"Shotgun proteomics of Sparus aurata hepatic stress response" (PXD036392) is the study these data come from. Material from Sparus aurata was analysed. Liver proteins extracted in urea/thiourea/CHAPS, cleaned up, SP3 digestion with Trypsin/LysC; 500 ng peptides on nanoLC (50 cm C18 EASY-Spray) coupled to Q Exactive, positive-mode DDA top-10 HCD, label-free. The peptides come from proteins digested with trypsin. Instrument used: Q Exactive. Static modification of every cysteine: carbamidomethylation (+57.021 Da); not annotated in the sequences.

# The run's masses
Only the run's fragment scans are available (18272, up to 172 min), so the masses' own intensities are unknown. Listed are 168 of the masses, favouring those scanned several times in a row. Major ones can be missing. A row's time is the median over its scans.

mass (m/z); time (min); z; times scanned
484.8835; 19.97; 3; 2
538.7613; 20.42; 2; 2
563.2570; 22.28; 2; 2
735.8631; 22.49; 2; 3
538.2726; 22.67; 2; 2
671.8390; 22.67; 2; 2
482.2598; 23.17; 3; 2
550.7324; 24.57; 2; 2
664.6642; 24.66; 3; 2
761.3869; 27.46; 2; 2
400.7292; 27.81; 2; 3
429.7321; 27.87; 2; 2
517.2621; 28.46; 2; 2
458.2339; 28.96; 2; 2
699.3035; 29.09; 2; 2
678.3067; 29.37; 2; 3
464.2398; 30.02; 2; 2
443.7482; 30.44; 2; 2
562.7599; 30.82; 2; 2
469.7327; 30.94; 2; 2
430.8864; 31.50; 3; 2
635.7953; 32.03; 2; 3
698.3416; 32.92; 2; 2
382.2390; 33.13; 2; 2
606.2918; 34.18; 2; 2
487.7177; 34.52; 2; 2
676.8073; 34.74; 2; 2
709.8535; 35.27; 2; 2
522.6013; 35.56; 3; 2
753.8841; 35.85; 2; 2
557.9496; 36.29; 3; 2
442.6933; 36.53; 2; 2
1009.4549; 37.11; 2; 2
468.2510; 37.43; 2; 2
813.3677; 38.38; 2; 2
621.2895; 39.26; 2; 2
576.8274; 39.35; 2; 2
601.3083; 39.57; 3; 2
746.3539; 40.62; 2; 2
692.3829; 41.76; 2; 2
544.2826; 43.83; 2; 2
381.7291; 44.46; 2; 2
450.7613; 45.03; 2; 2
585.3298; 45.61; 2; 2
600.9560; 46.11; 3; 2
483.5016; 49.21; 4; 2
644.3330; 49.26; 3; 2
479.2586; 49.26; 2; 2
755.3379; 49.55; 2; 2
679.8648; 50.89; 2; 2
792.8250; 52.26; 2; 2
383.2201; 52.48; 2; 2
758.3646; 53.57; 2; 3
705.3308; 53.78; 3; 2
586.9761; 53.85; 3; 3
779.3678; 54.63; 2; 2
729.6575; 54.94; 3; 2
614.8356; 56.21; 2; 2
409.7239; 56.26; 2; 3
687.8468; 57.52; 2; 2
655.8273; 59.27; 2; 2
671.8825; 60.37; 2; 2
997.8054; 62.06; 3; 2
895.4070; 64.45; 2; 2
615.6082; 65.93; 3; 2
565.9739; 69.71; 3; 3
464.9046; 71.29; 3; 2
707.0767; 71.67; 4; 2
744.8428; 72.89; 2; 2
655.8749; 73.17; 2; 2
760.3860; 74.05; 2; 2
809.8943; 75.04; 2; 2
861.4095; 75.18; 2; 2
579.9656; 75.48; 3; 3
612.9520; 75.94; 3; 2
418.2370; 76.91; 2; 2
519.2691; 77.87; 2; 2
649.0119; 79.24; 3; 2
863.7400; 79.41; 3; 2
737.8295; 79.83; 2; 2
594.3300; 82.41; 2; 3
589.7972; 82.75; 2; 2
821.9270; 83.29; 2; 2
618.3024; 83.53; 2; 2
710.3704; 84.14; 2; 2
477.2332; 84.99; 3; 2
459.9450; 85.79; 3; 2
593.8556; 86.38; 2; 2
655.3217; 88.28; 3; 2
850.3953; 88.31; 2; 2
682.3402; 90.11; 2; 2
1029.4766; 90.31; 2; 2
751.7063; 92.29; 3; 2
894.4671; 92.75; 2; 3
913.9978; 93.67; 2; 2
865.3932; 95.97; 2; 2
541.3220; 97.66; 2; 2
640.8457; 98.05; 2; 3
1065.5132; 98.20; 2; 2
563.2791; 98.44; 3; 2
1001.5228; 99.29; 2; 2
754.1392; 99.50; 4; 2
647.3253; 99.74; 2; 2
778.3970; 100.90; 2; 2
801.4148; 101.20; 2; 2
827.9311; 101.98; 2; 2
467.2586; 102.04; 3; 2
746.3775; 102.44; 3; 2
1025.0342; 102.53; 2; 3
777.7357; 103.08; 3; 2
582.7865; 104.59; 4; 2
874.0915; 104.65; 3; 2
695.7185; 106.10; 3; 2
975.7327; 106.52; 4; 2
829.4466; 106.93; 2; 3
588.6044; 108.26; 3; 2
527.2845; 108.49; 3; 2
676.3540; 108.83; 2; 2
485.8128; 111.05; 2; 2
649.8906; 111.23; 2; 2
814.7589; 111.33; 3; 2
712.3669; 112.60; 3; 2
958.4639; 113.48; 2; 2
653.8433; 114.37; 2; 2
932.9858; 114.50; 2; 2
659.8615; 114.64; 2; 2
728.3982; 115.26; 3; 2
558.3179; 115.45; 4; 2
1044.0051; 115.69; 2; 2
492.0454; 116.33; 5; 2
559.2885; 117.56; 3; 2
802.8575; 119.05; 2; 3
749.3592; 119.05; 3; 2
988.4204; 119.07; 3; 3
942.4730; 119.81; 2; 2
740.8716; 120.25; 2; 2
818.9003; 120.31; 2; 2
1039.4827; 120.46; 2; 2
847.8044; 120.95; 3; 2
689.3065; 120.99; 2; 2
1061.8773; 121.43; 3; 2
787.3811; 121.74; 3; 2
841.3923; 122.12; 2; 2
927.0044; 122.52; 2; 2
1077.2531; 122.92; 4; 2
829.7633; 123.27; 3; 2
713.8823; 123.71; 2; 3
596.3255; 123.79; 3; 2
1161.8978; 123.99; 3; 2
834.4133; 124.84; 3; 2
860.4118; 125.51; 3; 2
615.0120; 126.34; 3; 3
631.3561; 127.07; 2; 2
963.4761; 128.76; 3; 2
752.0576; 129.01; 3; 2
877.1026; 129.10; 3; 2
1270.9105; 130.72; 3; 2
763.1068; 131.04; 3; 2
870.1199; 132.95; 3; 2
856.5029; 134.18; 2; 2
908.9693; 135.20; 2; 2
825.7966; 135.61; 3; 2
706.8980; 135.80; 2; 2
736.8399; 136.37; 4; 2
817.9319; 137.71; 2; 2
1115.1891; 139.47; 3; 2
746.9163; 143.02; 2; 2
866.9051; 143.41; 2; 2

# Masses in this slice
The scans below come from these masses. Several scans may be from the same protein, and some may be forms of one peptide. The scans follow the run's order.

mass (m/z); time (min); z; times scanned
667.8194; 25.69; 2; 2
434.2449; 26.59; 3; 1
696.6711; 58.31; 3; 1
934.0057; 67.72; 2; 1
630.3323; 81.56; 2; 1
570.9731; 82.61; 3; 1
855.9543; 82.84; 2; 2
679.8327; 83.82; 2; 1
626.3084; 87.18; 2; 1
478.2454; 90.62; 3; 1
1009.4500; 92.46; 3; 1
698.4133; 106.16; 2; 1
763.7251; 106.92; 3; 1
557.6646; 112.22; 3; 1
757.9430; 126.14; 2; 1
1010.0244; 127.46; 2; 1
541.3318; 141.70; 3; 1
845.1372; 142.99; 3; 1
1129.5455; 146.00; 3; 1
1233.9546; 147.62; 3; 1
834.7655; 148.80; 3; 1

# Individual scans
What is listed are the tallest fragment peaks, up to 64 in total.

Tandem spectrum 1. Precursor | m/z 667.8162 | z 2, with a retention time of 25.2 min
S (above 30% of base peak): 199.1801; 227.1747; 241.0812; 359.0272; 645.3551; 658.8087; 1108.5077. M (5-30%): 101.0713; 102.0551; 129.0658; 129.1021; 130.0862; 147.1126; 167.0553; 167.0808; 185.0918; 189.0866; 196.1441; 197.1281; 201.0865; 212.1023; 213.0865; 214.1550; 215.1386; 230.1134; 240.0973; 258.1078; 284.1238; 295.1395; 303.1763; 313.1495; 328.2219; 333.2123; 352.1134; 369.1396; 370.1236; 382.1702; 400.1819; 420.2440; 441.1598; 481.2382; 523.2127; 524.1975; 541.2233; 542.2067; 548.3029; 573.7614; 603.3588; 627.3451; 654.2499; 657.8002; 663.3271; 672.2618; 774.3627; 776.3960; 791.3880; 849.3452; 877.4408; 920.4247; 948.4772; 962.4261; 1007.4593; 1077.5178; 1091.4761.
Proposed sequence: QEEATMPSQSVK, 0.99
Source protein: EH domain-containing protein 1 (EHD1, A0A671WGY5)
Fragment assignments: 147.1126 -> y1 | 333.2123 -> y3 | 548.3029 -> y5 | 645.3551 -> y6 | 776.3960 -> y7 | 877.4408 -> y8 | 948.4772 -> y9 | 1077.5178 -> y10 | 258.1078 -> b2 | 129.1021 -> y1-H2O | 130.0862 -> y1-NH3 | 627.3451 -> y6-H2O | 240.0973 -> b2-H2O | 241.0812 -> b2-NH3 | 369.1396 -> b3-H2O | 370.1236 -> b3-NH3 | 441.1598 -> b4-NH3 | 541.2233 -> b5-H2O | 542.2067 -> b5-NH3 | 672.2618 -> b6-H2O | 101.0713 -> a1 | 230.1134 -> a2 | 658.8087 -> prec-H2O++ | 167.0808 -> internal PS-H2O | 185.0918 -> internal PS | 201.0865 -> internal EA | 295.1395 -> internal PSQ-H2O | 313.1495 -> internal PSQ | 400.1819 -> internal PSQS | 102.0551 -> E immonium
Probably mixed in: LLTSEQDGATTAK (2+, m/z 667.84): 227.1747 -> b2 | 328.2219 -> b3 | 420.2440 -> y4 | 663.3271 -> y7 | 791.3880 -> y8 | 920.4247 -> y9 | 1007.4593 -> y10 | 1108.5077 -> y11

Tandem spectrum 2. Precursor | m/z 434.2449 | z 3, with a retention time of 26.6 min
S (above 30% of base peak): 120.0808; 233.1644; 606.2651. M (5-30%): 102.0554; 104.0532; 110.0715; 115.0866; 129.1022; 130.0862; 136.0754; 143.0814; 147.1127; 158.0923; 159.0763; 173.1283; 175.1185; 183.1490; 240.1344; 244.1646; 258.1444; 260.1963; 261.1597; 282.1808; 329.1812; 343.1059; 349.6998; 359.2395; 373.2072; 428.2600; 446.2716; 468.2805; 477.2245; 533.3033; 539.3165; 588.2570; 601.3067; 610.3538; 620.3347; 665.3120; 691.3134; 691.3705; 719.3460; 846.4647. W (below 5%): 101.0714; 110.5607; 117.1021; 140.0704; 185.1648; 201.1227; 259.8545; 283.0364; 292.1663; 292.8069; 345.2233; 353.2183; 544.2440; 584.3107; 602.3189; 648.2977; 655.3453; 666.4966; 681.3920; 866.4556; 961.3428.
Proposed sequence: KEPIAAASSSALR, 0.99
Source protein: Serotransferrin (Tf, F2YLA1)
Fragment assignments: 175.1185 -> y1 | 359.2395 -> y3 | 446.2716 -> y4 | 533.3033 -> y5 | 620.3347 -> y6 | 691.3705 -> y7 | 258.1444 -> b2 | 468.2805 -> b4 | 539.3165 -> b5 | 610.3538 -> b6 | 681.3920 -> b7 | 158.0923 -> y1-NH3 | 428.2600 -> y4-H2O | 602.3189 -> y6-H2O | 240.1344 -> b2-H2O | 261.1597 -> b5-H2O++ | 282.1808 -> internal PIA | 353.2183 -> internal PIAA | 102.0554 -> E immonium

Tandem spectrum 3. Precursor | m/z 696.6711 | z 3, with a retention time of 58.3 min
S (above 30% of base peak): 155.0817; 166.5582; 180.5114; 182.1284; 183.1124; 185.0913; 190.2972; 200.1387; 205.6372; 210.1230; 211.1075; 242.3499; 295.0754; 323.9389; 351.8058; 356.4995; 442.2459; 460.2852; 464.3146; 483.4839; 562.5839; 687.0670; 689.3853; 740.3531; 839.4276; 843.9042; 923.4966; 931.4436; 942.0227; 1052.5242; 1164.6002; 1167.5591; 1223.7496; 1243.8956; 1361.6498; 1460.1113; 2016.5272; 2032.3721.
Proposed sequence: QVSSPEVGHDEFSTQTLAR, 0.90
Source protein: Spectrin beta chain (SPTBN2, A0A671YL93)
Fragment assignments: 460.2852 -> y4 | 689.3853 -> y6 | 923.4966 -> y8 | 1052.5242 -> y9 | 1167.5591 -> y10 | 1361.6498 -> y12 | 843.9042 -> y15++ | 210.1230 -> b2-H2O | 211.1075 -> b2-NH3 | 200.1387 -> a2

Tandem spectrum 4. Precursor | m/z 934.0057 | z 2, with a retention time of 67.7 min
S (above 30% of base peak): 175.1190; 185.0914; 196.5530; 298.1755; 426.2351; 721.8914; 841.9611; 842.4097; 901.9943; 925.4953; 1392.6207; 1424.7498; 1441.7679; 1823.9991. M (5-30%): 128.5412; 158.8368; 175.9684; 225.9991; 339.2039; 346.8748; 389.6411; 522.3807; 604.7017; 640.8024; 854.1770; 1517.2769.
Proposed sequence: SPLQPLTEAETQQLRR, 0.90
Source protein: 4-hydroxy-2-oxoglutarate aldolase, mitochondrial (HOGA1, A0A671WT36)
Fragment assignments: 175.1190 -> y1 | 1441.7679 -> y12 | 841.9611 -> y14++ | 185.0914 -> b2 | 298.1755 -> b3 | 426.2351 -> b4 | 1424.7498 -> y12-NH3 | 925.4953 -> prec-NH3++ | 339.2039 -> internal PLQ

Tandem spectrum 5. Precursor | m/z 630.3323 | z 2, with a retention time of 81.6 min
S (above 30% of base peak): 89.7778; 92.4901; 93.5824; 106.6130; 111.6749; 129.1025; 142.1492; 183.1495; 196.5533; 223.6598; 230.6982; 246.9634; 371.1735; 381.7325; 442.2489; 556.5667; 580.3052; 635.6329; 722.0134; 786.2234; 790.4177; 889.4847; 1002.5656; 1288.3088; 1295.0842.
Proposed sequence: CPIVTAAVWSR, 0.90
Source protein: 2-oxo-4-hydroxy-4-carboxy-5-ureidoimidazoline decarboxylase (urad, A0A671TX04)
Fragment assignments: 790.4177 -> y7 | 889.4847 -> y8 | 1002.5656 -> y9 | 371.1735 -> b3

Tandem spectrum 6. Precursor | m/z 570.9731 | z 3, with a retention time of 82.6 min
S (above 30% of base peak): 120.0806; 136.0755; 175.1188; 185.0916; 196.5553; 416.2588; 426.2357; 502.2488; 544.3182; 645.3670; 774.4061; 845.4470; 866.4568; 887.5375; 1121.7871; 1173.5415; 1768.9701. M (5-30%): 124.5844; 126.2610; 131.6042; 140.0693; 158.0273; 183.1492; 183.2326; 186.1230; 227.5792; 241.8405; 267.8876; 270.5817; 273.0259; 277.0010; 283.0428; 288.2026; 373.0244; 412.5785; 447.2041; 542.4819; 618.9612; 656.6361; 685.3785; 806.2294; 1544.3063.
Compared with scan 4, the neutral mass is about 156.10 Da lighter. The peaks in common include scan 4's b2, b4 and y1.
Proposed sequence: SPLQPLTEAETQQLR, 0.99
Source protein: 4-hydroxy-2-oxoglutarate aldolase, mitochondrial (HOGA1, A0A671WT36)
Fragment assignments: 175.1188 -> y1 | 288.2026 -> y2 | 416.2588 -> y3 | 544.3182 -> y4 | 645.3670 -> y5 | 774.4061 -> y6 | 845.4470 -> y7 | 185.0916 -> b2 | 426.2357 -> b4 | 866.4568 -> b8

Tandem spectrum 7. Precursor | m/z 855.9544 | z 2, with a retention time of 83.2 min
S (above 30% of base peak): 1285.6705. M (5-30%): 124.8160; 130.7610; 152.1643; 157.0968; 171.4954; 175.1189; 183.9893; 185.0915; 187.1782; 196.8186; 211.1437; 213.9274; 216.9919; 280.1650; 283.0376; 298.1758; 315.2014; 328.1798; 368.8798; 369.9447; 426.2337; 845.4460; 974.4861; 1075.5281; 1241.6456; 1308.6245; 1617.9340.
The same neutral mass as scan 6, at another charge. Recurring here: that scan's b2, b4, y1 and y7.
Proposed sequence: SPLQPLTEAETQQLR, 0.99
Source protein: 4-hydroxy-2-oxoglutarate aldolase, mitochondrial (HOGA1, A0A671WT36)
Fragment assignments: 175.1189 -> y1 | 845.4460 -> y7 | 974.4861 -> y8 | 1075.5281 -> y9 | 1285.6705 -> y11 | 185.0915 -> b2 | 298.1758 -> b3 | 426.2337 -> b4 | 280.1650 -> b3-H2O | 157.0968 -> a2 | 211.1437 -> internal PL

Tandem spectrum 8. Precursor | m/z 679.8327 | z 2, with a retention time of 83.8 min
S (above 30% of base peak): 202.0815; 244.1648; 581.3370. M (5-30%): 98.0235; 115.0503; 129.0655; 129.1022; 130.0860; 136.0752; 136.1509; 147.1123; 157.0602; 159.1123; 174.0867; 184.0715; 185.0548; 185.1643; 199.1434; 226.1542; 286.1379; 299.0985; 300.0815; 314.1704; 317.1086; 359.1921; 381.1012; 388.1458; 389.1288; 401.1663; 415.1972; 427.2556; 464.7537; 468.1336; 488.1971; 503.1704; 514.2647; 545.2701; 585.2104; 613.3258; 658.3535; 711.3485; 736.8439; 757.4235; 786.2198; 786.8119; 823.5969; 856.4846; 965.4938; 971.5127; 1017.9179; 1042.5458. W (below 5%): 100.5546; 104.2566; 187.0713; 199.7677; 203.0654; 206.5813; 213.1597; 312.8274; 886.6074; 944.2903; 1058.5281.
Proposed sequence: NSDADVVIWDPK, 0.99
Source protein: Dihydropyrimidinase (DPYS, A0A671VFD2)
Fragment assignments: 147.1123 -> y1 | 244.1648 -> y2 | 359.1921 -> y3 | 545.2701 -> y4 | 658.3535 -> y5 | 757.4235 -> y6 | 856.4846 -> y7 | 971.5127 -> y8 | 1042.5458 -> y9 | 202.0815 -> b2 | 317.1086 -> b3 | 388.1458 -> b4 | 503.1704 -> b5 | 129.1022 -> y1-H2O | 130.0860 -> y1-NH3 | 226.1542 -> y2-H2O | 184.0715 -> b2-H2O | 185.0548 -> b2-NH3 | 299.0985 -> b3-H2O | 300.0815 -> b3-NH3 | 585.2104 -> b6-NH3 | 174.0867 -> a2 | 185.1643 -> internal VI-CO | 187.0713 -> internal DA | 199.1434 -> internal VV | 203.0654 -> internal SD | 213.1597 -> internal VI | 286.1379 -> internal ADV | 314.1704 -> internal DVV | 389.1288 -> internal SDAD | 401.1663 -> internal DADV | 415.1972 -> internal IWD | 427.2556 -> internal DVVI | 514.2647 -> internal VIWD

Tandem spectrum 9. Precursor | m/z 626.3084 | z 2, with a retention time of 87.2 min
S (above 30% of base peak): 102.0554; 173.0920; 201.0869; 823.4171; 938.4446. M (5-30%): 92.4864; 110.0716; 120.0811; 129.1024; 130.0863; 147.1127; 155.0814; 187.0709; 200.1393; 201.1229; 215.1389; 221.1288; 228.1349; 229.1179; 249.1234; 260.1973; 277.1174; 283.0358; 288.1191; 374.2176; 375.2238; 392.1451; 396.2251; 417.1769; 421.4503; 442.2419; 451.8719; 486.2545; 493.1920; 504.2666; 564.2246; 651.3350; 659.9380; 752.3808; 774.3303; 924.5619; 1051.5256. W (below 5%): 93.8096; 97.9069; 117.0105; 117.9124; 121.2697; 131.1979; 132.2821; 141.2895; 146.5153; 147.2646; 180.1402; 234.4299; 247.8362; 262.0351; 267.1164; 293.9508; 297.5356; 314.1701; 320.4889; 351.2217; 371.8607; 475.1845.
Proposed sequence: AELDATFEDLK, 0.99
Source protein: UDP-glucuronosyltransferase (UGT1A1, A0A671XNX3)
Fragment assignments: 147.1127 -> y1 | 260.1973 -> y2 | 375.2238 -> y3 | 504.2666 -> y4 | 651.3350 -> y5 | 752.3808 -> y6 | 823.4171 -> y7 | 938.4446 -> y8 | 1051.5256 -> y9 | 201.0869 -> b2 | 314.1701 -> b3 | 129.1024 -> y1-H2O | 130.0863 -> y1-NH3 | 486.2545 -> y4-H2O | 173.0920 -> a2 | 187.0709 -> internal DA | 201.1229 -> internal LD-CO | 221.1288 -> internal TF-CO | 229.1179 -> internal LD | 249.1234 -> internal TF | 277.1174 -> internal FE | 288.1191 -> internal DAT | 392.1451 -> internal FED | 493.1920 -> internal TFED | 102.0554 -> E immonium | 120.0811 -> F immonium

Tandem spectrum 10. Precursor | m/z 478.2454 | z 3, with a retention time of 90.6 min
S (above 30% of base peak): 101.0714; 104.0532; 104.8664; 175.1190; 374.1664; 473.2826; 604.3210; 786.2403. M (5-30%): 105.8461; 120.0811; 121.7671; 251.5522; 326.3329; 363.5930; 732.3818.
Proposed sequence: SSQAIVDGAMNALR, 0.90
Source protein: Protein disulfide-isomerase A6 (PDIA6, A0A671WDS1)
Fragment assignments: 175.1190 -> y1 | 473.2826 -> y4 | 604.3210 -> y5 | 732.3818 -> y7 | 374.1664 -> b4 | 101.0714 -> Q immonium | 104.0532 -> M immonium

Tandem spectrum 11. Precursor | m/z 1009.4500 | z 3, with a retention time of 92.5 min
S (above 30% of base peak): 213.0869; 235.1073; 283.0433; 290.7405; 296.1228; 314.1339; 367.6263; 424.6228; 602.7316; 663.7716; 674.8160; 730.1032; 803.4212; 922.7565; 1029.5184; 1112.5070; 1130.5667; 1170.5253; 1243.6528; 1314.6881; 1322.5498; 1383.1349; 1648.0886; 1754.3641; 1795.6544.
Proposed sequence: DFPDTLDCSSSQETEAITPEEREELK, 0.60
Source protein: Glutamate--cysteine ligase regulatory subunit (gclm, A0A671VHV3), if the peptide is right
Fragment assignments: 803.4212 -> y6 | 1029.5184 -> y8 | 1130.5667 -> y9 | 1243.6528 -> y10 | 1314.6881 -> y11 | 235.1073 -> a2 | 296.1228 -> internal PDT-H2O | 314.1339 -> internal PDT

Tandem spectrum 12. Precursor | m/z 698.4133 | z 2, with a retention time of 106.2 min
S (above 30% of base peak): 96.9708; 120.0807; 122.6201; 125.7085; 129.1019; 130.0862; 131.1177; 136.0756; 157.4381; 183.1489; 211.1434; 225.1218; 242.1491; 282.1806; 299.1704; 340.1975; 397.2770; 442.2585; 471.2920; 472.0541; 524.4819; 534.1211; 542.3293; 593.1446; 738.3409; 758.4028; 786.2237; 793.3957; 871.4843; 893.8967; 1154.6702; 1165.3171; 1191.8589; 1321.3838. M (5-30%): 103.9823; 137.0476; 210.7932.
Proposed sequence: LQGLLLTDAPNKL, 0.99
Source protein: 2-oxo-4-hydroxy-4-carboxy-5-ureidoimidazoline decarboxylase (urad, A0A671TX04)
Fragment assignments: 471.2920 -> y4 | 542.3293 -> y5 | 758.4028 -> y7 | 871.4843 -> y8 | 1154.6702 -> y11 | 242.1491 -> b2 | 299.1704 -> b3 | 225.1218 -> b2-NH3 | 340.1975 -> internal PNK | 397.2770 -> internal GLLL

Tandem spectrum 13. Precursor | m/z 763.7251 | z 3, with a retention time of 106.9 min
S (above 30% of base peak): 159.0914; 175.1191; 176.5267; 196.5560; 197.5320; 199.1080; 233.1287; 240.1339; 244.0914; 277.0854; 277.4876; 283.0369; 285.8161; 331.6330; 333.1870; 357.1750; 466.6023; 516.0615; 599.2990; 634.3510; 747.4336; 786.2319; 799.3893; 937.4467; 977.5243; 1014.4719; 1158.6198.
Proposed sequence: IDQLETENAVQATELTSLGTR, 0.90
Source protein: C1q domain-containing protein (A0A671X089)
Fragment assignments: 175.1191 -> y1 | 333.1870 -> y3 | 634.3510 -> y6 | 747.4336 -> y7 | 977.5243 -> y9 | 357.1750 -> b3 | 599.2990 -> b5 | 1014.4719 -> b9 | 244.0914 -> internal DQ

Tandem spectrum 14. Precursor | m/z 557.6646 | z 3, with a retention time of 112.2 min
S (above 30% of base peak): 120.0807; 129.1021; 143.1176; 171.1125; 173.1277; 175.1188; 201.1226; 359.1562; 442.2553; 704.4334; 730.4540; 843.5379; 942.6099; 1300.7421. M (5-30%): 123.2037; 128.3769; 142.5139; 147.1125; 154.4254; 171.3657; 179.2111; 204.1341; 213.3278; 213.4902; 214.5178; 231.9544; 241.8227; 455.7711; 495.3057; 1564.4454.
Proposed sequence: VASITEQVLTLVNKR, 0.90
Source protein: Dolichyl-diphosphooligosaccharide--protein glycosyltransferase subunit 1 (RPN1, A0A671VF76)
Fragment assignments: 175.1188 -> y1 | 730.4540 -> y6 | 843.5379 -> y7 | 942.6099 -> y8 | 1300.7421 -> y11 | 171.1125 -> b2 | 143.1176 -> a2 | 359.1562 -> internal TEQ

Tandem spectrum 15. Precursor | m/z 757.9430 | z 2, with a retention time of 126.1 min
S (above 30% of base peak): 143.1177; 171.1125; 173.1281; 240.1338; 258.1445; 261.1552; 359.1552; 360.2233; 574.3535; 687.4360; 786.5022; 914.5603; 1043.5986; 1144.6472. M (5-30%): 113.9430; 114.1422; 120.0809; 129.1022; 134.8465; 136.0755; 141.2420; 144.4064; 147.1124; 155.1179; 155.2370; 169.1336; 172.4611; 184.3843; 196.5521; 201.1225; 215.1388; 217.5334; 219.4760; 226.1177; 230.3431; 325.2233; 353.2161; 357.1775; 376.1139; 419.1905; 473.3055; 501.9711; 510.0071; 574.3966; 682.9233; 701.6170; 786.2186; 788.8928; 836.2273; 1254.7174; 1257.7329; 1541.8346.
Relative to scan 14, the neutral mass is about 156.10 Da lighter. Shared peaks include scan 14's b2. Shifted by that mass: scan 14's y6 to 574.3535 (y5 here), y7 to 687.4360 (y6 here), y8 to 786.5022 (y7 here), y11 to 1144.6472 (y10 here).
Proposed sequence: VASITEQVLTLVNK, 0.99
Source protein: Dolichyl-diphosphooligosaccharide--protein glycosyltransferase subunit 1 (RPN1, A0A671VF76)
Fragment assignments: 147.1124 -> y1 | 261.1552 -> y2 | 360.2233 -> y3 | 473.3055 -> y4 | 574.3535 -> y5 | 687.4360 -> y6 | 786.5022 -> y7 | 914.5603 -> y8 | 1043.5986 -> y9 | 1144.6472 -> y10 | 1257.7329 -> y11 | 171.1125 -> b2 | 258.1445 -> b3 | 1254.7174 -> b12 | 129.1022 -> y1-H2O | 240.1338 -> b3-H2O | 353.2161 -> b4-H2O | 143.1177 -> a2 | 173.1281 -> internal SI-CO | 201.1225 -> internal SI | 215.1388 -> internal IT | 357.1775 -> internal EQV | 359.1552 -> internal TEQ

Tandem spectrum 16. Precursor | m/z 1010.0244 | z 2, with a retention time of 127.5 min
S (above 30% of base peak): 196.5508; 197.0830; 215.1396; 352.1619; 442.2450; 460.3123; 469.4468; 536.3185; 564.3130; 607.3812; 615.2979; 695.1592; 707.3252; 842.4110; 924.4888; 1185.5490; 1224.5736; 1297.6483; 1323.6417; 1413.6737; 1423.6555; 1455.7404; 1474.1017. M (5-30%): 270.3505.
Proposed sequence: LVDHVYDDQVIDFLTVK, 0.90
Source protein: Dolichyl-diphosphooligosaccharide--protein glycosyltransferase subunit 1 (RPN1, A0A671VF76)
Fragment assignments: 460.3123 -> y4 | 607.3812 -> y5 | 1455.7404 -> y12 | 564.3130 -> b5 | 842.4110 -> b7 | 1297.6483 -> b11 | 536.3185 -> a5 | 352.1619 -> internal VDH

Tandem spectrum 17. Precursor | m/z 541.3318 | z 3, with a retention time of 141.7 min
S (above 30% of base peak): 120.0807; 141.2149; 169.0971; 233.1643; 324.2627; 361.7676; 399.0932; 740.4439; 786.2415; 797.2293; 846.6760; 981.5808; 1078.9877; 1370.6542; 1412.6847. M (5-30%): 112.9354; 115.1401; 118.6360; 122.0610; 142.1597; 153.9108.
Proposed sequence: IFPALVAGLPIHVFK, 0.60
Source protein: Cytochrome P450, family 7, subfamily A, polypeptide 1 (CYP7A1, A0A671UC51), if the peptide is right
Fragment assignments: 740.4439 -> y6 | 981.5808 -> y9 | 233.1643 -> a2 | 120.0807 -> F immonium

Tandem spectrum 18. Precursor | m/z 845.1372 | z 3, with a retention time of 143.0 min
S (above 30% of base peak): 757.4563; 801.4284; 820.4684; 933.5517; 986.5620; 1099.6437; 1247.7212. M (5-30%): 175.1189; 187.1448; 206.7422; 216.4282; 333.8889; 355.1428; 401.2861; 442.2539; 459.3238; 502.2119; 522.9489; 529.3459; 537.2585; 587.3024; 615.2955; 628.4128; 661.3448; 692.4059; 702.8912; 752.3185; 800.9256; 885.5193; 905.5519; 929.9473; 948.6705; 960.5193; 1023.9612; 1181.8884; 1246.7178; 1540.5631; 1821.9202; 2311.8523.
Proposed sequence: LQLGTHGLLPPCFITQEVQLLR, 0.99
Source protein: Malic enzyme (ME1, A0A671WEK4)
Fragment assignments: 175.1189 -> y1 | 401.2861 -> y3 | 529.3459 -> y4 | 628.4128 -> y5 | 757.4563 -> y6 | 885.5193 -> y7 | 986.5620 -> y8 | 1099.6437 -> y9 | 1246.7178 -> y10 | 800.9256 -> y13++ | 820.4684 -> b8 | 933.5517 -> b9 | 905.5519 -> a9 | 355.1428 -> internal PPC | 502.2119 -> internal PPCF | 615.2955 -> internal PPCFI

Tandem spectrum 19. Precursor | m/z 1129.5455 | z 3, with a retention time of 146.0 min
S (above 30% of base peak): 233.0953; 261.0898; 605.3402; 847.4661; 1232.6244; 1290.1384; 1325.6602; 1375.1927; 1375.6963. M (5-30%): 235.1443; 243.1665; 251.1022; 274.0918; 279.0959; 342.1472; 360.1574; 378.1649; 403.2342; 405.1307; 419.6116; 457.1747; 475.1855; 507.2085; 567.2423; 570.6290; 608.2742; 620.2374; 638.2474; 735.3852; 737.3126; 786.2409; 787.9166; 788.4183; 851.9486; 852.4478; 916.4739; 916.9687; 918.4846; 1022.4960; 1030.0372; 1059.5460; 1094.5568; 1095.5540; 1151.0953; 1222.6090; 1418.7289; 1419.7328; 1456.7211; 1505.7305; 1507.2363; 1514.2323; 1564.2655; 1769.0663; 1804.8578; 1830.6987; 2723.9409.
Proposed sequence: EMVDYVADYLENIEQRPVYPDLEPGYLR, 0.99
Source protein: Aromatic-L-amino-acid decarboxylase (DDC, A0A671XEJ5)
Fragment assignments: 605.3402 -> y5 | 847.4661 -> y7 | 1059.5460 -> y9 | 1222.6090 -> y10 | 1418.7289 -> y12 | 787.9166 -> y13++ | 851.9486 -> y14++ | 916.4739 -> y15++ | 1030.0372 -> y17++ | 1094.5568 -> y18++ | 1151.0953 -> y19++ | 1232.6244 -> y20++ | 1290.1384 -> y21++ | 1325.6602 -> y22++ | 1375.1927 -> y23++ | 1456.7211 -> y24++ | 1514.2323 -> y25++ | 261.0898 -> b2 | 360.1574 -> b3 | 475.1855 -> b4 | 638.2474 -> b5 | 737.3126 -> b6 | 1505.7305 -> y25-NH3++ | 342.1472 -> b3-H2O | 457.1747 -> b4-H2O | 620.2374 -> b5-H2O | 233.0953 -> a2 | 251.1022 -> internal DY-CO | 279.0959 -> internal DY | 378.1649 -> internal VDY | 788.4183 -> y13++ 13C | 852.4478 -> y14++ 13C | 916.9687 -> y15++ 13C | 1375.6963 -> y23++ 13C | 1419.7328 -> y12 13C

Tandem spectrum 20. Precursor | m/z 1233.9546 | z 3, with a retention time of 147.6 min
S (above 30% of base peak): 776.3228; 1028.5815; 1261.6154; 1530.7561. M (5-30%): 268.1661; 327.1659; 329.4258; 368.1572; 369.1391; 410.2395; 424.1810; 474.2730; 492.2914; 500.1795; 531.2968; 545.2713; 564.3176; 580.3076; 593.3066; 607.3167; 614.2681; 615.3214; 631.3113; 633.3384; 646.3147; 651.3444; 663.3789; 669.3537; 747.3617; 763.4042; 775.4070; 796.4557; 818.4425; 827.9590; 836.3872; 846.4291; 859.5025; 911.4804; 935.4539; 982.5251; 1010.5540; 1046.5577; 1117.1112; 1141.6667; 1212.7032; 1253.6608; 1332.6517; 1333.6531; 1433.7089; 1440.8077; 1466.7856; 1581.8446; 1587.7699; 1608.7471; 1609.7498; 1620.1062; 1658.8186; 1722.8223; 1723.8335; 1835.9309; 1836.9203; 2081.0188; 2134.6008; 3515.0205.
Proposed sequence: STAPLGAAPASAGSLLVDVFSEAGPTAPSAAVNDDGFLR, 0.90
Source protein: AP-2 complex subunit alpha (AP2A1, A0A671YC99)
Fragment assignments: 492.2914 -> y4 | 607.3167 -> y5 | 836.3872 -> y7 | 935.4539 -> y8 | 1261.6154 -> y12 | 631.3113 -> y12++ | 1332.6517 -> y13 | 1433.7089 -> y14 | 1530.7561 -> y15 | 1587.7699 -> y16 | 1658.8186 -> y17 | 669.3537 -> b8 | 580.3076 -> b7-H2O | 651.3444 -> b8-H2O | 268.1661 -> internal PLG | 327.1659 -> internal APAS | 410.2395 -> internal PLGAA | 1333.6531 -> y13 13C
Probably mixed in: NSFGLAPAGPLQVLTPVGPNQSIEVALPLSTVGPVMK (3+, m/z 1233.68): 474.2730 -> y4 | 531.2968 -> y5 | 818.4425 -> y8 | 1028.5815 -> y10 | 1141.6667 -> y11 | 1212.7032 -> y12 | 1440.8077 -> y14

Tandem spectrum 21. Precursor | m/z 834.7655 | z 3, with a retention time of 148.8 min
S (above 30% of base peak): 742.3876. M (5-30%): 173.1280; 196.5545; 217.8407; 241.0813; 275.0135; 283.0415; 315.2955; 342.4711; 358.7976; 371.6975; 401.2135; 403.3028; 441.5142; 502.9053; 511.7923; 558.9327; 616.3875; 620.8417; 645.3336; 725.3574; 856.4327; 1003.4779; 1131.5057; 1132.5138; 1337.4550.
Proposed sequence: LSSIASTDVLATVLEEMPPFPER, 0.60
Source protein: AP-2 complex subunit alpha (AP2A1, A0A671YC99), if the peptide is right
Fragment assignments: 401.2135 -> y3 | 645.3336 -> y5 | 742.3876 -> y6 | 371.6975 -> y6++ | 1131.5057 -> y9 | 725.3574 -> y6-NH3 | 856.4327 -> b9-H2O | 173.1280 -> a2 | 1132.5138 -> y9 13C

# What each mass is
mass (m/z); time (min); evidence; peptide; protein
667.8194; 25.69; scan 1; QEEATMPSQSVK; EHD1
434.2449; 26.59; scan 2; KEPIAAASSSALR; Serotransferrin (F2YLA1)
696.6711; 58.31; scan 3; QVSSPEVGHDEFSTQTLAR; SPTBN2
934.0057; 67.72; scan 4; SPLQPLTEAETQQLRR; HOGA1
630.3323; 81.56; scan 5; CPIVTAAVWSR; urad
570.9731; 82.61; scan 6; SPLQPLTEAETQQLR; HOGA1
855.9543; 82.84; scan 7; SPLQPLTEAETQQLR; HOGA1
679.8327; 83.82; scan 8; NSDADVVIWDPK; DPYS
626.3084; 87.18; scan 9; AELDATFEDLK; UGT1A1
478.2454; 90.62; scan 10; SSQAIVDGAMNALR; PDIA6
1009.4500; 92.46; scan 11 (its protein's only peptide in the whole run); DFPDTLDCSSSQETEAITPEEREELK (uncertain); gclm, if the peptide is right (rests on one peptide)
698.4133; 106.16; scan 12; LQGLLLTDAPNKL; urad
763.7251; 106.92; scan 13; IDQLETENAVQATELTSLGTR; C1q domain-containing protein (A0A671X089)
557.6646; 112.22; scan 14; VASITEQVLTLVNKR; RPN1
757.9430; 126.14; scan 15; VASITEQVLTLVNK; RPN1
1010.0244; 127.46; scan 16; LVDHVYDDQVIDFLTVK; RPN1
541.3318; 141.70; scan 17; IFPALVAGLPIHVFK (uncertain); CYP7A1, if the peptide is right
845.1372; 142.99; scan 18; LQLGTHGLLPPCFITQEVQLLR; ME1
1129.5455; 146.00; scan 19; EMVDYVADYLENIEQRPVYPDLEPGYLR; DDC
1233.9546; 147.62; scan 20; STAPLGAAPASAGSLLVDVFSEAGPTAPSAAVNDDGFLR; AP2A1
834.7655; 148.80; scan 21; LSSIASTDVLATVLEEMPPFPER (uncertain); AP2A1, if the peptide is right

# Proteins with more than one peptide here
- Scans 4, 6 and 7: 2 peptides of 4-hydroxy-2-oxoglutarate aldolase, mitochondrial (HOGA1, A0A671WT36). These scans cover residues 305-320 of its 328 residues.
- Scans 5 and 12: 2 peptides of 2-oxo-4-hydroxy-4-carboxy-5-ureidoimidazoline decarboxylase (urad, A0A671TX04). These scans cover residues 25-35 and 162-174 of its 174 residues.
- Scans 14, 15 and 16: 3 peptides of Dolichyl-diphosphooligosaccharide--protein glycosyltransferase subunit 1 (RPN1, A0A671VF76). These scans cover residues 352-368 and 472-486 of its 604 residues.